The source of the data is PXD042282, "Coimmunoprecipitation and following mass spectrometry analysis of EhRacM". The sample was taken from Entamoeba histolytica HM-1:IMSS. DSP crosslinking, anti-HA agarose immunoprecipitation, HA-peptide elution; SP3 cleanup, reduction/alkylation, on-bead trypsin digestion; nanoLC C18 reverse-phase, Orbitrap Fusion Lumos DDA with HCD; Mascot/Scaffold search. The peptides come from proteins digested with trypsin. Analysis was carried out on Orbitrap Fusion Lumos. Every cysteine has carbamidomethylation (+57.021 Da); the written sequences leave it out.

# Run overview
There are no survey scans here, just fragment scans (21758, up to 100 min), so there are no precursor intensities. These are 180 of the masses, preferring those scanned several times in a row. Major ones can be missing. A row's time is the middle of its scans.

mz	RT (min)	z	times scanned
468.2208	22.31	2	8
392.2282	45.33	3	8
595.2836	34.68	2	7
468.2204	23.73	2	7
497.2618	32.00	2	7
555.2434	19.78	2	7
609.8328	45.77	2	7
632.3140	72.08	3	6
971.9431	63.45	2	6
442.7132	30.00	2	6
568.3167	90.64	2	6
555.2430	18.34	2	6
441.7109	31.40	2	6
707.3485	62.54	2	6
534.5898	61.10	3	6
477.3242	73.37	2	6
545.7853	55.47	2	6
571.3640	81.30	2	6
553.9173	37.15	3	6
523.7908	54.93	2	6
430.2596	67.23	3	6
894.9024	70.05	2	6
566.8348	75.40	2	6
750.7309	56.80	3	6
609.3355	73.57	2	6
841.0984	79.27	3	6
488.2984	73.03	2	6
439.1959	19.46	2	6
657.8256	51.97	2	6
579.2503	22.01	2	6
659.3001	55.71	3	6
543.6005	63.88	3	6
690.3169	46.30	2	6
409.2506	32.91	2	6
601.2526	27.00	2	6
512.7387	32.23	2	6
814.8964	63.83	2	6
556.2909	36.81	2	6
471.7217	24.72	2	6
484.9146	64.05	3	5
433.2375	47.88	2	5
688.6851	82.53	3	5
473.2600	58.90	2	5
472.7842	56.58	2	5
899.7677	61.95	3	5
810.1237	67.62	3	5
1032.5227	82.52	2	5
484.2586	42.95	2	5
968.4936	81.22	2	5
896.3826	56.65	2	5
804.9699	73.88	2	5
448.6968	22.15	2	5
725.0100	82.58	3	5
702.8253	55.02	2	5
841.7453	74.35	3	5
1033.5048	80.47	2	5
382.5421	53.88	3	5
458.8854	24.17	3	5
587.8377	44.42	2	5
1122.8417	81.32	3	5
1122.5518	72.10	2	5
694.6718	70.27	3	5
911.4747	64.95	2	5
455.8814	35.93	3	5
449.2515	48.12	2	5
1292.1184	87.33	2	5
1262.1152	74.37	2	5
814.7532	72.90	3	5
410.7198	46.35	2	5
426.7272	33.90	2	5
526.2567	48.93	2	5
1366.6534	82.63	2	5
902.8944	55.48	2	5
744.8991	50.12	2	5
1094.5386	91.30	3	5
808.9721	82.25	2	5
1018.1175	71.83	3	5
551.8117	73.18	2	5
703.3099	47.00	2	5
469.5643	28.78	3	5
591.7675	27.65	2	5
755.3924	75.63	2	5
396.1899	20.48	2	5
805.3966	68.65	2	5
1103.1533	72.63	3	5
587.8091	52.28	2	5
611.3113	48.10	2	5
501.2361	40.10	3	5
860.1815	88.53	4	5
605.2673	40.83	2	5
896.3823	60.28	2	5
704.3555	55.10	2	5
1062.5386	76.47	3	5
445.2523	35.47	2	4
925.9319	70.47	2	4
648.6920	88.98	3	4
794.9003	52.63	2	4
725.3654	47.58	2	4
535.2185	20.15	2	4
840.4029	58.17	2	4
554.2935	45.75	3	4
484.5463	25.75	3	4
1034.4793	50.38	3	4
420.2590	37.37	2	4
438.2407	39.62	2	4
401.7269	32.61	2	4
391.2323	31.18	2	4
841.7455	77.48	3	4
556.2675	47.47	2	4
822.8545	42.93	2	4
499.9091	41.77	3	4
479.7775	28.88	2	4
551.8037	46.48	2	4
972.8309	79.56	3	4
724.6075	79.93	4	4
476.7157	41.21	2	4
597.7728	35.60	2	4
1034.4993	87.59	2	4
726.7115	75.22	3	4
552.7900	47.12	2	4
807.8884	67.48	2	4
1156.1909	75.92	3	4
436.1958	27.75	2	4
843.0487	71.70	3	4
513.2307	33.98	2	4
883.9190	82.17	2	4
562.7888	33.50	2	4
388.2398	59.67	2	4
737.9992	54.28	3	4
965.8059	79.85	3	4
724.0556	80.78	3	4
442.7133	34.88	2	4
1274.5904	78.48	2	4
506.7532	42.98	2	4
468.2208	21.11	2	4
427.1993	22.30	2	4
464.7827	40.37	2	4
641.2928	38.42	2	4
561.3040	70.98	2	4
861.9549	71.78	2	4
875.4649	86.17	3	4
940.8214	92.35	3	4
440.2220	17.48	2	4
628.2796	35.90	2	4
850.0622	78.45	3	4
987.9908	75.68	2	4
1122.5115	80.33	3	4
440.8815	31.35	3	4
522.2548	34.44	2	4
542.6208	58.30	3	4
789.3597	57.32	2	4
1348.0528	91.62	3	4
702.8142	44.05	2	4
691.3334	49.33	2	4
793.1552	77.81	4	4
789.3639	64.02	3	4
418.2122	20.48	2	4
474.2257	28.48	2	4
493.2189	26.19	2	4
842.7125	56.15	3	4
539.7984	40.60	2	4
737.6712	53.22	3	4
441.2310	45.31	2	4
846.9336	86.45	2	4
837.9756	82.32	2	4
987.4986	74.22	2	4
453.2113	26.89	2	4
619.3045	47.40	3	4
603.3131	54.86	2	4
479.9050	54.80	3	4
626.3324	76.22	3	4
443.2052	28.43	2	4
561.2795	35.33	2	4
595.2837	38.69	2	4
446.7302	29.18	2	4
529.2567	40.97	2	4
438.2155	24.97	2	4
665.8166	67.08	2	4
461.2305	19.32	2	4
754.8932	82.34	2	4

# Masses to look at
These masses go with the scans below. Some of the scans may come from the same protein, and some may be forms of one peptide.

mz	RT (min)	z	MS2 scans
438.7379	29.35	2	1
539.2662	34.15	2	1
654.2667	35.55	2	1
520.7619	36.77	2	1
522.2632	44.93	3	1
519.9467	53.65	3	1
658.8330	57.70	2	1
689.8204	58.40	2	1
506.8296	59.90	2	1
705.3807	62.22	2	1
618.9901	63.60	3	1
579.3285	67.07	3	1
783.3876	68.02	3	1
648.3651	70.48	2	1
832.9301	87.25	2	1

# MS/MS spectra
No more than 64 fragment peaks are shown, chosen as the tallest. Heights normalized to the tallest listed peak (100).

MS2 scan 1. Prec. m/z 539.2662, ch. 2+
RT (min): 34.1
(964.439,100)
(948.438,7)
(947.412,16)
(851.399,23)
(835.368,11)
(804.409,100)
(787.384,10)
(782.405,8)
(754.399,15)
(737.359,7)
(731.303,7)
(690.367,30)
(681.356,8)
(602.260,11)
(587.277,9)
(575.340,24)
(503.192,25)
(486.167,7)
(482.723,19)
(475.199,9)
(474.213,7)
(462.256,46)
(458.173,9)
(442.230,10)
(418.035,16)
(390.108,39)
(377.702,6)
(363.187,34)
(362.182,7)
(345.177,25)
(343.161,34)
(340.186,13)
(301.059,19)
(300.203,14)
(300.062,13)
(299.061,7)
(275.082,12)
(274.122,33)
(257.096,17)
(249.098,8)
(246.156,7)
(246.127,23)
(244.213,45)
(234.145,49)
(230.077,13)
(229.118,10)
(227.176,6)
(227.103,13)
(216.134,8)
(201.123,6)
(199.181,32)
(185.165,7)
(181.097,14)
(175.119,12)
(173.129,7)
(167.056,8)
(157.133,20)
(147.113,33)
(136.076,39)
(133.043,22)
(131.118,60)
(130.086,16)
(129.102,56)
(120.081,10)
First choice: ICNDIVESK, probability 99%
Protein: Ras guanine nucleotide exchange factor, putative (EHI_092420, C4LV04)
Assigned peaks:
  147.113 y1
  234.145 y2
  363.187 y3
  462.256 y4
  575.340 y5
  690.367 y6
  804.409 y7
  964.439 y8
  482.723 y8++
  274.122 b2
  503.192 b4
  129.102 y1-H2O
  130.086 y1-NH3
  216.134 y2-H2O
  345.177 y3-H2O
  787.384 y7-NH3
  947.412 y8-NH3
  474.213 y8-NH3++
  486.167 b4-NH3
  246.127 a2
  475.199 a4
  201.123 internal DI-CO
  229.118 internal DI
  230.077 internal ND
  275.082 internal CN
  343.161 internal NDI
  390.108 internal CND
  442.230 internal NDIV
  133.043 imm(C(cam))

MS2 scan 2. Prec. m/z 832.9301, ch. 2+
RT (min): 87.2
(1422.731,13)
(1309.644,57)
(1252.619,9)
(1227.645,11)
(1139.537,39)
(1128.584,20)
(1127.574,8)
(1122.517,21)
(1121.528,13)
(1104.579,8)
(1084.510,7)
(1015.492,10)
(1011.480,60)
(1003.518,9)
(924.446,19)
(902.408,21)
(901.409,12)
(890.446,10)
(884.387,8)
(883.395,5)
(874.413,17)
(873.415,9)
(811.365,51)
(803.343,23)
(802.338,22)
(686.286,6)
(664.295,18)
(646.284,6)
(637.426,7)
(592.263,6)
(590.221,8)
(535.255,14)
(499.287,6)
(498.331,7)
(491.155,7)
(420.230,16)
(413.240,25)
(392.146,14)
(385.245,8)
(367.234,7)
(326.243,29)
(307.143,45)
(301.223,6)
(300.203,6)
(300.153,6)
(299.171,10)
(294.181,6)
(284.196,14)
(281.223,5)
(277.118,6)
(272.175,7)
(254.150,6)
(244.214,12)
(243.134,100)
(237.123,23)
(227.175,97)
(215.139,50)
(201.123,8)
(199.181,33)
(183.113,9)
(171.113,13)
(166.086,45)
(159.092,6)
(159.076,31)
First choice: LEIGLQSIFEDICK, probability 99%
Protein: Elongator complex protein 3 (EHI_152010, C4LSP0)
Assigned peaks:
  307.143 y2
  420.230 y3
  535.255 y4
  664.295 y5
  811.365 y6
  924.446 y7
  1011.480 y8
  1139.537 y9
  1252.619 y10
  1309.644 y11
  1422.731 y12
  243.134 b2
  413.240 b4
  646.284 y5-H2O
  1121.528 y9-H2O
  1122.517 y9-NH3
  215.139 a2
  385.245 a4
  171.113 internal IG
  183.113 internal SI-H2O
  201.123 internal SI
  277.118 internal FE
  284.196 internal IGL
  299.171 internal GLQ
  300.153 internal EIG
  392.146 internal FED

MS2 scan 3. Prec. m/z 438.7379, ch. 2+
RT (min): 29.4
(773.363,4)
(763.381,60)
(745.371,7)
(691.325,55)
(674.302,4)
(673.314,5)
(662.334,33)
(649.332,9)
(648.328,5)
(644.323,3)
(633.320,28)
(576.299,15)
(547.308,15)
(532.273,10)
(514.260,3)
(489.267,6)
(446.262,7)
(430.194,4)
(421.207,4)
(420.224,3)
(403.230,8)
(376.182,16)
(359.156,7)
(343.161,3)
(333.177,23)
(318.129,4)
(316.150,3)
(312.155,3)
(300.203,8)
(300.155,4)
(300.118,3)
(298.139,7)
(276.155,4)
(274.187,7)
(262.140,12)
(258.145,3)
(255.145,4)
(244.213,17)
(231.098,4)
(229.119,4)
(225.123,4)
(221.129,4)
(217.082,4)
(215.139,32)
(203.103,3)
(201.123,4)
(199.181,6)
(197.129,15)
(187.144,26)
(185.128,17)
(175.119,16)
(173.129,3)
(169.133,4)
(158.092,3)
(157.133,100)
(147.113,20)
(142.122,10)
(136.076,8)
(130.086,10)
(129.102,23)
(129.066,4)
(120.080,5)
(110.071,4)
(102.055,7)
First choice: ITDTIGEK, probability 99%
Protein: Ras guanine nucleotide exchange factor, putative (EHI_092420, C4LV04)
Assigned peaks:
  147.113 y1
  276.155 y2
  333.177 y3
  446.262 y4
  547.308 y5
  662.334 y6
  763.381 y7
  215.139 b2
  129.102 y1-H2O
  130.086 y1-NH3
  258.145 y2-H2O
  316.150 y3-NH3
  644.323 y6-H2O
  745.371 y7-H2O
  197.129 b2-H2O
  312.155 b3-H2O
  187.144 a2
  300.118 internal TDT-H2O
  318.129 internal TDT
  102.055 imm(E)
Apparently also in the isolation window: AIDSLNDK, 2+, precursor 438.23. Ions: b2 185.128, y2 262.140, b3 300.155, y3 376.182, y4 489.267, y5 576.299, y6 691.325

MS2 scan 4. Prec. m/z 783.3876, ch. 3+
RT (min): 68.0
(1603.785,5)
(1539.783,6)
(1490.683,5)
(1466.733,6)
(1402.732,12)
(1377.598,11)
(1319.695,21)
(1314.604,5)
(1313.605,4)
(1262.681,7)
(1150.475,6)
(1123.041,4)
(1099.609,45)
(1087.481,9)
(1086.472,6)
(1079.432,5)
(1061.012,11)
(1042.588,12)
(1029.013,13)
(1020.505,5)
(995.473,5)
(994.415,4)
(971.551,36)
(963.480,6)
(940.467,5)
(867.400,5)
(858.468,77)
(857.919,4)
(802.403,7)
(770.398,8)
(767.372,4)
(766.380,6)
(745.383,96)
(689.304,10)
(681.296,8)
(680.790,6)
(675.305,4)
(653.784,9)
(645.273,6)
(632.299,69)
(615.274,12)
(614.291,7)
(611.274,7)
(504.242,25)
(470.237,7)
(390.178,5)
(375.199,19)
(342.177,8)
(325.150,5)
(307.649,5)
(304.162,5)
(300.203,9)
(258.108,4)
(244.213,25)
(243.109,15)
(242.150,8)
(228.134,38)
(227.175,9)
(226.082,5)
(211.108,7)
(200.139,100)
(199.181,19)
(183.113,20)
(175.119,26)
First choice: NLNQFQHM[Oxidation]GYGALLIQEAER, probability 99%
Protein: Elongator complex protein 3 (EHI_152010, C4LSP0)
Assigned peaks:
  175.119 y1
  304.162 y2
  375.199 y3
  504.242 y4
  632.299 y5
  745.383 y6
  858.468 y7
  971.551 y8
  1042.588 y9
  1099.609 y10
  1262.681 y11
  1319.695 y12
  1466.733 y13
  1061.012 y18++
  228.134 b2
  342.177 b3
  470.237 b4
  1086.472 b9
  653.784 b11++
  1377.598 b12
  689.304 b12++
  1490.683 b13
  614.291 y5-H2O
  615.274 y5-NH3
  307.649 y5-H2O++
  1402.732 y13-CH4SO
  1539.783 y14-CH4SO
  857.919 y15-NH3++
  995.473 y17-NH3++
  1029.013 y18-CH4SO++
  211.108 b2-NH3
  325.150 b3-NH3
  645.273 b11-NH3++
  1313.605 b12-CH4SO
  680.790 b12-NH3++
  200.139 a2
  199.181 internal LL-CO
  227.175 internal LL
  242.150 internal IQ
  243.109 internal NQ
  258.108 internal QE
  390.178 internal NQF
  681.296 b12-NH3++ 13C
  1314.604 b12-CH4SO 13C

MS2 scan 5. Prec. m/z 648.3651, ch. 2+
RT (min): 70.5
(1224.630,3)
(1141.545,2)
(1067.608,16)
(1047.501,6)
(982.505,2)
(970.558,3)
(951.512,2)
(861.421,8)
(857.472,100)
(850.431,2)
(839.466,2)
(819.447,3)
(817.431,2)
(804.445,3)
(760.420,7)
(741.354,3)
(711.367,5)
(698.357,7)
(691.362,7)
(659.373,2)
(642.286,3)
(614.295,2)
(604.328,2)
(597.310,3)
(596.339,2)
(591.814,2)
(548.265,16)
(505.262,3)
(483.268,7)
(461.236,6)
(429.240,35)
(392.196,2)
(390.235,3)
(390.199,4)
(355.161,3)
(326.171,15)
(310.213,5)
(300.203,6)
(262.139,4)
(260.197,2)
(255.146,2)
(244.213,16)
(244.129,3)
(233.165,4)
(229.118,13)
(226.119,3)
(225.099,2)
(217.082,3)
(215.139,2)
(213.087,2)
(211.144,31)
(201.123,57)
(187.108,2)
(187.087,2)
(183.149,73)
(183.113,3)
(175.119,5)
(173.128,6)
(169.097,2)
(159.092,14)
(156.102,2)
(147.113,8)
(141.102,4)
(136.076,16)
First choice: DIPIPLVSAGADK, probability 99%
Protein: Elongator complex protein 3 (EHI_152010, C4LSP0)
Assigned peaks:
  147.113 y1
  262.139 y2
  390.199 y4
  461.236 y5
  548.265 y6
  760.420 y8
  857.472 y9
  429.240 y9++
  970.558 y10
  1067.608 y11
  229.118 b2
  326.171 b3
  244.129 y2-H2O
  839.466 y9-H2O
  201.123 a2
  169.097 internal VS-H2O
  183.149 internal IP-CO
  187.108 internal VS
  211.144 internal IP
  310.213 internal PLV

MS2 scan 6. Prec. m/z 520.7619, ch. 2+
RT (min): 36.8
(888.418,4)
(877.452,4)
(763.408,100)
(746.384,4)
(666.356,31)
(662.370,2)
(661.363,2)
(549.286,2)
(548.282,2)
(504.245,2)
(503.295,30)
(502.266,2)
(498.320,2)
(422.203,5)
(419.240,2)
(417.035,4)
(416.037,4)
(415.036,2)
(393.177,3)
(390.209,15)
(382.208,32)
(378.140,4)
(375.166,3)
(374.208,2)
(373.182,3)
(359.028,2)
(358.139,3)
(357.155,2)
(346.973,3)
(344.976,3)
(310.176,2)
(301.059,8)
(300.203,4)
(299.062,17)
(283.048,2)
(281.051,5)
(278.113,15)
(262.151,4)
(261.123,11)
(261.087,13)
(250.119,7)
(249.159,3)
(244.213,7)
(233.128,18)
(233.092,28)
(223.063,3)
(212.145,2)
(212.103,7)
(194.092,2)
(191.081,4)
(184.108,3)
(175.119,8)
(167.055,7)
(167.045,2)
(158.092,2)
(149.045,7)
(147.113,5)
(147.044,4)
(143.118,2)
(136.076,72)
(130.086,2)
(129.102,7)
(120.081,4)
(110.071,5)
First choice: YNPYIQSR, probability 99%
Protein: Elongator complex protein 3 (EHI_152010, C4LSP0)
Assigned peaks:
  175.119 y1
  262.151 y2
  390.209 y3
  503.295 y4
  666.356 y5
  763.408 y6
  382.208 y6++
  877.452 y7
  278.113 b2
  375.166 b3
  158.092 y1-NH3
  373.182 y3-NH3
  746.384 y6-NH3
  261.087 b2-NH3
  357.155 b3-H2O
  358.139 b3-NH3
  250.119 a2
  184.108 internal NP-CO
  212.103 internal NP
  233.128 internal PY-CO
  261.123 internal PY
  374.208 internal PYI
  502.266 internal PYIQ
  136.076 imm(Y)

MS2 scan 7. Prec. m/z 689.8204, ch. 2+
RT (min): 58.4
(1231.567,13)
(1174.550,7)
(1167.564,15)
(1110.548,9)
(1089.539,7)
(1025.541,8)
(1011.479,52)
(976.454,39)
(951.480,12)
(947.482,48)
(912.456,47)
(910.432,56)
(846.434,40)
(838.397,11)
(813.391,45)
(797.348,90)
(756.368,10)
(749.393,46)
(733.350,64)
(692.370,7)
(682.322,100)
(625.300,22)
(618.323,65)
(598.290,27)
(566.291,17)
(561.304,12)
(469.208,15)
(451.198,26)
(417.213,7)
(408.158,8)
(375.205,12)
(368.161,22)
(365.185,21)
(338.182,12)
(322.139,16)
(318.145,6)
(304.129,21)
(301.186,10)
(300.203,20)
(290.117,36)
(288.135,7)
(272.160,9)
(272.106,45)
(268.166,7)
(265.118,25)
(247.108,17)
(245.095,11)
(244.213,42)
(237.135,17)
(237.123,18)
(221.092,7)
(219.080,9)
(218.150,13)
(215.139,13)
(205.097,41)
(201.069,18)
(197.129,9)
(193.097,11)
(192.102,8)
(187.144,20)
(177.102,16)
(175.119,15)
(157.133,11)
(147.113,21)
First choice: FGYTLDGPYM[Oxidation]AK, probability 99%
Protein: Elongator complex protein 3 (EHI_152010, C4LSP0)
Assigned peaks:
  147.113 y1
  218.150 y2
  365.185 y3
  625.300 y5
  682.322 y6
  797.348 y7
  910.432 y8
  1011.479 y9
  1174.550 y10
  1231.567 y11
  205.097 b2
  368.161 b3
  469.208 b4
  301.186 y3-CH4SO
  561.304 y5-CH4SO
  618.323 y6-CH4SO
  733.350 y7-CH4SO
  846.434 y8-CH4SO
  947.482 y9-CH4SO
  1110.548 y10-CH4SO
  1167.564 y11-CH4SO
  451.198 b4-H2O
  177.102 a2
  304.129 internal GYT-H2O
  318.145 internal GPY
  322.139 internal GYT
  408.158 internal PYM[Oxidation]

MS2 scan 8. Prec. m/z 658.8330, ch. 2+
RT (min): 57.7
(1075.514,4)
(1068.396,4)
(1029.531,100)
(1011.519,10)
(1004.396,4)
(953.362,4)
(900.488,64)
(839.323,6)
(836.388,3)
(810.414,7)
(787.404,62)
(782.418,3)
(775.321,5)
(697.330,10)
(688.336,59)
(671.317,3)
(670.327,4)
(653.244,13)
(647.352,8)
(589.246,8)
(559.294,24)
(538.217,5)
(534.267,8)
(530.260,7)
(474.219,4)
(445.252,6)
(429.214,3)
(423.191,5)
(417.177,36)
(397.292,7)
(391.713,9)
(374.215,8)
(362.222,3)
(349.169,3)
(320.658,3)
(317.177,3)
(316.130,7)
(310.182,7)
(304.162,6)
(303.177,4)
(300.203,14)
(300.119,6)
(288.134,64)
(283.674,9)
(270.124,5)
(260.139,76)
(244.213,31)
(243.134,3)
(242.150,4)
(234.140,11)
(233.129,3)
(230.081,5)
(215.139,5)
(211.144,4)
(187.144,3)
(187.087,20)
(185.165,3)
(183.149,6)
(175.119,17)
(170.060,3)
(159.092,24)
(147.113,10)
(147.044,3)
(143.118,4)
First choice: TWELVENAAQR, probability 99%
Protein: Ras guanine nucleotide exchange factor, putative (EHI_092420, C4LV04)
Assigned peaks:
  175.119 y1
  303.177 y2
  374.215 y3
  445.252 y4
  559.294 y5
  688.336 y6
  787.404 y7
  900.488 y8
  1029.531 y9
  288.134 b2
  417.177 b3
  530.260 b4
  670.327 y6-H2O
  1011.519 y9-H2O
  270.124 b2-H2O
  260.139 a2
  215.139 internal EL-CO
  243.134 internal EL
  316.130 internal WE
  429.214 internal WEL
  159.092 imm(W)
Apparently also in the isolation window: YPIEHGIVNNWDDM[Oxidation]EK, 3+, precursor 659.30. Ions: y1 147.113, y3 423.191, y4 538.217, y5 653.244, b6 697.330, b7 810.414, y6 839.323, y7 953.362

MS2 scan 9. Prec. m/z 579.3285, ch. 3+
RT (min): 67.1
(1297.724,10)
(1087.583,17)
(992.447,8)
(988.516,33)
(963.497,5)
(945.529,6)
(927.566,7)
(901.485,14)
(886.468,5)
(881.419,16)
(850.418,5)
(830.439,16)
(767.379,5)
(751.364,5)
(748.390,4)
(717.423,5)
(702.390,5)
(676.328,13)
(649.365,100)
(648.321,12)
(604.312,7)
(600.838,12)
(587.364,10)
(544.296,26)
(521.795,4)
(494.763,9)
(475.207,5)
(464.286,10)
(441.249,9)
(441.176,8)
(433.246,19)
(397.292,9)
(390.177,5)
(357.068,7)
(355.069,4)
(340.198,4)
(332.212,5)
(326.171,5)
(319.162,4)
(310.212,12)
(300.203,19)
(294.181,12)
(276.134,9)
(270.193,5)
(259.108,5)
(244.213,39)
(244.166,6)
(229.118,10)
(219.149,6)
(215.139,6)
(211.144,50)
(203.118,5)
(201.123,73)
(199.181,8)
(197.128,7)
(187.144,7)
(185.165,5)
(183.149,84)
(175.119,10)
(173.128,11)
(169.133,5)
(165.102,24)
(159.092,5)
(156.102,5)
Compared with scan 5, this peptide measures about 440.25 Da heavier. Recurring here: scan 5's b2 and b3. Moved by the same mass: that scan's y1 to 587.364 (y5 here), y2 to 702.390 (y6 here), y5 to 901.485 (y9 here), y6 to 988.516 (y10 here), y9 to 1297.724 (y13 here).
First choice: DIPIPLVSAGADKGNLR, probability 99%
Protein: Elongator complex protein 3 (EHI_152010, C4LSP0)
Assigned peaks:
  175.119 y1
  587.364 y5
  294.181 y5++
  702.390 y6
  901.485 y9
  988.516 y10
  494.763 y10++
  1087.583 y11
  544.296 y11++
  600.838 y12++
  1297.724 y13
  649.365 y13++
  229.118 b2
  326.171 b3
  270.193 y2-H2O
  201.123 a2
  183.149 internal IP-CO
  211.144 internal IP
  310.212 internal PLV

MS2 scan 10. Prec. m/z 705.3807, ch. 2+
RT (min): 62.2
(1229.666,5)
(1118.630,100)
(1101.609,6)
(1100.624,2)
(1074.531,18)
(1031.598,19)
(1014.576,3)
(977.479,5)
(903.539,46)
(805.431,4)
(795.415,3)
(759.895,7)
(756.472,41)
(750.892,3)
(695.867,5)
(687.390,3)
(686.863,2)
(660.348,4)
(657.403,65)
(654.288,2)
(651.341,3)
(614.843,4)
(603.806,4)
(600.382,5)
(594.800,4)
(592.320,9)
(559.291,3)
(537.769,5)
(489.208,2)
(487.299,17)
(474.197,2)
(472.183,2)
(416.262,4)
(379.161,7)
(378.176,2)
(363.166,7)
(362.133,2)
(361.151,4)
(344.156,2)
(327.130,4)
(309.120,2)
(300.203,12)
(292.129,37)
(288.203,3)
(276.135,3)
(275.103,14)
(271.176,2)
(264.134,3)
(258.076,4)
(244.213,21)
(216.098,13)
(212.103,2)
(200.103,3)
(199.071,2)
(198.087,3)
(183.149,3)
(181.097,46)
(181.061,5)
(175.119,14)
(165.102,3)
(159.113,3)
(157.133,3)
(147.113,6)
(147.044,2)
First choice: YQSQFVGIAQIR, probability 99%
Protein: Ras guanine nucleotide exchange factor, putative (EHI_092420, C4LV04)
Assigned peaks:
  175.119 y1
  288.203 y2
  416.262 y3
  487.299 y4
  600.382 y5
  657.403 y6
  756.472 y7
  903.539 y8
  1031.598 y9
  1118.630 y10
  292.129 b2
  379.161 b3
  654.288 b5
  271.176 y2-NH3
  1014.576 y9-NH3
  1100.624 y10-H2O
  1101.609 y10-NH3
  1229.666 y11-NH3
  614.843 y11-H2O++
  275.103 b2-NH3
  361.151 b3-H2O
  362.133 b3-NH3
  489.208 b4-H2O
  977.479 b9-NH3
  264.134 a2
  198.087 internal QS-H2O
  200.103 internal AQ
  216.098 internal QS
  276.135 internal QF
  344.156 internal QSQ
  363.166 internal SQF

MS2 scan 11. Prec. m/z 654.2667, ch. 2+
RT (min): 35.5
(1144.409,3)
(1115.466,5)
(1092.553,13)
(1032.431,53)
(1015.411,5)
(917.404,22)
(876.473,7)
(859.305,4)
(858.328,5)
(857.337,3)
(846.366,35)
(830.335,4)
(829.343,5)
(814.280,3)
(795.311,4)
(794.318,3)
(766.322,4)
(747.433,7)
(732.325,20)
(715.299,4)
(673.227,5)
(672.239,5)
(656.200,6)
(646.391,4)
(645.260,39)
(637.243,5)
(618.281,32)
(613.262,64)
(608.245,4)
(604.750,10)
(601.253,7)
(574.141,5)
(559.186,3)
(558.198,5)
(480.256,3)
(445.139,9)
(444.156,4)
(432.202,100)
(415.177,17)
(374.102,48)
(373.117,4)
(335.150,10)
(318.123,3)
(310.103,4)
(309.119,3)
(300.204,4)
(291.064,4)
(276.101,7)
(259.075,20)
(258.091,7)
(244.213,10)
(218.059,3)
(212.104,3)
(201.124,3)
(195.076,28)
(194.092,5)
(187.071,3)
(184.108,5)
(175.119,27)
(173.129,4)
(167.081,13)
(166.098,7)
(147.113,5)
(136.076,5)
First choice: QM[Oxidation]DANNWPCR, probability 99%
Protein: Elongator complex protein 3 (EHI_152010, C4LSP0)
Assigned peaks:
  175.119 y1
  335.150 y2
  432.202 y3
  618.281 y4
  732.325 y5
  846.366 y6
  917.404 y7
  1032.431 y8
  276.101 b2
  318.123 y2-NH3
  415.177 y3-NH3
  601.253 y4-NH3
  715.299 y5-NH3
  829.343 y6-NH3
  1015.411 y8-NH3
  1115.466 y9-CH4SO
  212.104 b2-CH4SO
  258.091 b2-H2O
  259.075 b2-NH3
  373.117 b3-H2O
  374.102 b3-NH3
  444.156 b4-H2O
  445.139 b4-NH3
  558.198 b5-H2O
  559.186 b5-NH3
  672.239 b6-H2O
  673.227 b6-NH3
  858.328 b7-H2O
  859.305 b7-NH3
  645.260 parent-H2O++
  187.071 internal DA

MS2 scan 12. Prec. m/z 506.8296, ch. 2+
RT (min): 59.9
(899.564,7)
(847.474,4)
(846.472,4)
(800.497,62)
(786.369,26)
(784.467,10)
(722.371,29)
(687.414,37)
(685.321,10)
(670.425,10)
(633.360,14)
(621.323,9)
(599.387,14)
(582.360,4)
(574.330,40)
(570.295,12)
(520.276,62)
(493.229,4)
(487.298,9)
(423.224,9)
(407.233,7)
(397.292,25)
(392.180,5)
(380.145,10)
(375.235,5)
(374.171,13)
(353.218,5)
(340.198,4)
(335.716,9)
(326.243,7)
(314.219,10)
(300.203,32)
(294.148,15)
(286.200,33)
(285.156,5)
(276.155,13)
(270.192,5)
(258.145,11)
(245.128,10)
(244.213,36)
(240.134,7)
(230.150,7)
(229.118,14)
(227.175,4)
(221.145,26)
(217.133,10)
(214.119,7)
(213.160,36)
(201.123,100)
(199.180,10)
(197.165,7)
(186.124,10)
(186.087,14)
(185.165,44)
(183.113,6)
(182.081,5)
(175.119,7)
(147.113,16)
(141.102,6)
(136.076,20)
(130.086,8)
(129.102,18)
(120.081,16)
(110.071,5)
First choice: IVIISGVGVR, probability 99%
Protein: Elongator complex protein 3 (EHI_152010, C4LSP0)
Assigned peaks:
  175.119 y1
  487.298 y5
  574.330 y6
  687.414 y7
  800.497 y8
  899.564 y9
  213.160 b2
  326.243 b3
  185.165 a2
  214.119 internal GVG
  240.134 internal ISG-H2O
  258.145 internal ISG

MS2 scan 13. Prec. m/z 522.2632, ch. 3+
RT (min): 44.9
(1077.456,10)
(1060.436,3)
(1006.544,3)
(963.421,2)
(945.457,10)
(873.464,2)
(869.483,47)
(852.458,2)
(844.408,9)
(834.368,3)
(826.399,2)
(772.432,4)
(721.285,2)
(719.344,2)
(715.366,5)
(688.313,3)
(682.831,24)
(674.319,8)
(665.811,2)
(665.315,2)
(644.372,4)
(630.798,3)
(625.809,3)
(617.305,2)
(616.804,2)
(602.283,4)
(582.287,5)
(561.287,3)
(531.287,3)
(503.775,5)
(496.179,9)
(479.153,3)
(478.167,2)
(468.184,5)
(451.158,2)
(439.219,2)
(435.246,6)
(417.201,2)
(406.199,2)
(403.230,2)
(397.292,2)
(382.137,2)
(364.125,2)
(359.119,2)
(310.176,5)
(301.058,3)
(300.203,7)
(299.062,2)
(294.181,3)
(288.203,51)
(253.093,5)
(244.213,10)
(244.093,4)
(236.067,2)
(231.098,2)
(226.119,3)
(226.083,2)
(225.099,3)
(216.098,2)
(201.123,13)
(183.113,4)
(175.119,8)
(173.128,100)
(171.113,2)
First choice: SLNEDHPQLQDIR, probability 99%
Protein: Elongator complex protein 3 (EHI_152010, C4LSP0)
Assigned peaks:
  175.119 y1
  288.203 y2
  403.230 y3
  531.287 y4
  644.372 y5
  772.432 y6
  869.483 y7
  435.246 y7++
  1006.544 y8
  503.775 y8++
  561.287 y9++
  625.809 y10++
  682.831 y11++
  201.123 b2
  852.458 y7-NH3
  616.804 y10-H2O++
  674.319 y11-NH3++
  183.113 b2-H2O
  173.128 a2
  216.098 internal NE-CO
  225.099 internal DH-CO
  226.083 internal NE-H2O
  226.119 internal PQ
  244.093 internal NE
  253.093 internal DH
  359.119 internal NED
  364.125 internal EDH-H2O
  382.137 internal EDH
  496.179 internal NEDH
  582.287 internal PQLQD
  617.305 y10-H2O++ 13C
Apparently also in the isolation window: VTELYEYK, 2+, precursor 522.77. Ions: y2 310.176, y3 439.219, y4 602.283, y5 715.366, y6 844.408, y7 945.457

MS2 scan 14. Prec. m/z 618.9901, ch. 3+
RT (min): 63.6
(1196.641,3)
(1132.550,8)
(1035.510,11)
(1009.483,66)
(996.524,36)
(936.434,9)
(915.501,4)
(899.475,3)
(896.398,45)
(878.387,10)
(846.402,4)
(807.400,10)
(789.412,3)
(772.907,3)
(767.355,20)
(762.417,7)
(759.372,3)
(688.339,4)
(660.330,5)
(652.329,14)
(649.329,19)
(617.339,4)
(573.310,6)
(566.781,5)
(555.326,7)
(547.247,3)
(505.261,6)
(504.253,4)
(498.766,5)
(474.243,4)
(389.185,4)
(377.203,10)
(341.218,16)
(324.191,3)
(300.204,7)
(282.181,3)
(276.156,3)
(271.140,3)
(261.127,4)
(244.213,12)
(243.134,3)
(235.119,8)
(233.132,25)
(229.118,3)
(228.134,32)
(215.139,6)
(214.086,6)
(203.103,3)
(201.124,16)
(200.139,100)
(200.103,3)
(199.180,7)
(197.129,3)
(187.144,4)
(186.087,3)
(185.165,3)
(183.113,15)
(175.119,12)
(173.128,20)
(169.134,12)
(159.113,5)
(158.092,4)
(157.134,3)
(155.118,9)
First choice: M[Oxidation]IQAAQSIPHLPTFER, probability 99%
Protein: Ras guanine nucleotide exchange factor, putative (EHI_092420, C4LV04)
Assigned peaks:
  175.119 y1
  649.329 y5
  762.417 y6
  899.475 y7
  996.524 y8
  498.766 y8++
  1196.641 y10
  261.127 b2
  389.185 b3
  158.092 y1-NH3
  789.412 y14-NH3++
  197.129 b2-CH4SO
  233.132 a2
Apparently also in the isolation window: NLLEDFQTEK, 2+, precursor 618.81. Ions: b2 228.134, y2 276.156, b3 341.218, y3 377.203, y4 505.261, y5 652.329, y6 767.355, y7 896.398, y8 1009.483

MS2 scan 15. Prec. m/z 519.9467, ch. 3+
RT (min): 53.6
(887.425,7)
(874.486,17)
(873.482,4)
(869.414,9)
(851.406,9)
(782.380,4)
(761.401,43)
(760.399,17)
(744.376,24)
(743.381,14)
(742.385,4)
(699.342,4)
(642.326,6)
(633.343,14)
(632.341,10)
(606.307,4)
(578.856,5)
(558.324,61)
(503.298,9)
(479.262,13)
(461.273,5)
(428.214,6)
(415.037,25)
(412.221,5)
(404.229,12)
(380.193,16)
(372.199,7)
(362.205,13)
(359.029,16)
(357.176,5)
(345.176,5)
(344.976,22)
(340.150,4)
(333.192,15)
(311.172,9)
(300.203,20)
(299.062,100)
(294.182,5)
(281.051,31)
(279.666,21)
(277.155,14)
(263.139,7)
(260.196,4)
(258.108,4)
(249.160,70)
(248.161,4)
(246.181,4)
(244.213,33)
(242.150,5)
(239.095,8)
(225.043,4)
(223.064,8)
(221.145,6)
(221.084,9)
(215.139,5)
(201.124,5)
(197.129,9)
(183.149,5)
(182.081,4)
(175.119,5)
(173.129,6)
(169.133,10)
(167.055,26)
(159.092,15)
First choice: ELHVYGTSIPVNTK, probability 99%
Protein: Elongator complex protein 3 (EHI_152010, C4LSP0)
Assigned peaks:
  248.161 y2
  362.205 y3
  461.273 y4
  558.324 y5
  279.666 y5++
  380.193 b3
  479.262 b4
  642.326 b5
  699.342 b6
  887.425 b8
  345.176 y3-NH3
  782.380 b7-H2O
  869.414 b8-H2O
  215.139 a2
Apparently also in the isolation window: YLQEVAWK, 2+, precursor 518.78. Ions: b2 277.155, y2 333.192, y3 404.229, y4 503.298, y5 632.341, y6 760.399, y7 873.482

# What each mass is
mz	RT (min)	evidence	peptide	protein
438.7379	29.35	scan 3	ITDTIGEK	Ras guanine nucleotide exchange factor, putative (C4LV04)
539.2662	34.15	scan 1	ICNDIVESK	Ras guanine nucleotide exchange factor, putative (C4LV04)
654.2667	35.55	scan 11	QM[Oxidation]DANNWPCR	Elongator complex protein 3 (C4LSP0)
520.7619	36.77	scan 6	YNPYIQSR	Elongator complex protein 3 (C4LSP0)
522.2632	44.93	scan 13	SLNEDHPQLQDIR	Elongator complex protein 3 (C4LSP0)
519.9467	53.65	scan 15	ELHVYGTSIPVNTK	Elongator complex protein 3 (C4LSP0)
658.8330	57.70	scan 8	TWELVENAAQR	Ras guanine nucleotide exchange factor, putative (C4LV04)
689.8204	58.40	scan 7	FGYTLDGPYM[Oxidation]AK	Elongator complex protein 3 (C4LSP0)
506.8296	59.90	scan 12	IVIISGVGVR	Elongator complex protein 3 (C4LSP0)
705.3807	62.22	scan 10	YQSQFVGIAQIR	Ras guanine nucleotide exchange factor, putative (C4LV04)
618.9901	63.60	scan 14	M[Oxidation]IQAAQSIPHLPTFER	Ras guanine nucleotide exchange factor, putative (C4LV04)
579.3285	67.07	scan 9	DIPIPLVSAGADKGNLR	Elongator complex protein 3 (C4LSP0)
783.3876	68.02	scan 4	NLNQFQHM[Oxidation]GYGALLIQEAER	Elongator complex protein 3 (C4LSP0)
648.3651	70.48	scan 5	DIPIPLVSAGADK	Elongator complex protein 3 (C4LSP0)
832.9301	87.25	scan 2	LEIGLQSIFEDICK	Elongator complex protein 3 (C4LSP0)

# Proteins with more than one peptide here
- Scans 1, 3, 8, 10 and 14: 5 peptides of Ras guanine nucleotide exchange factor, putative (EHI_092420, C4LV04). These scans cover residues 64-71, 130-138, 183-194, 196-211 and 337-347 of its 464 residues.
- Scans 2, 4, 5, 6, 7, 9, 11, 12, 13 and 15: 10 peptides of Elongator complex protein 3 (EHI_152010, C4LSP0). These scans cover residues 149-156, 250-263, 375-391, 397-406, 486-519, 530-539 and 545-569 of its 576 residues.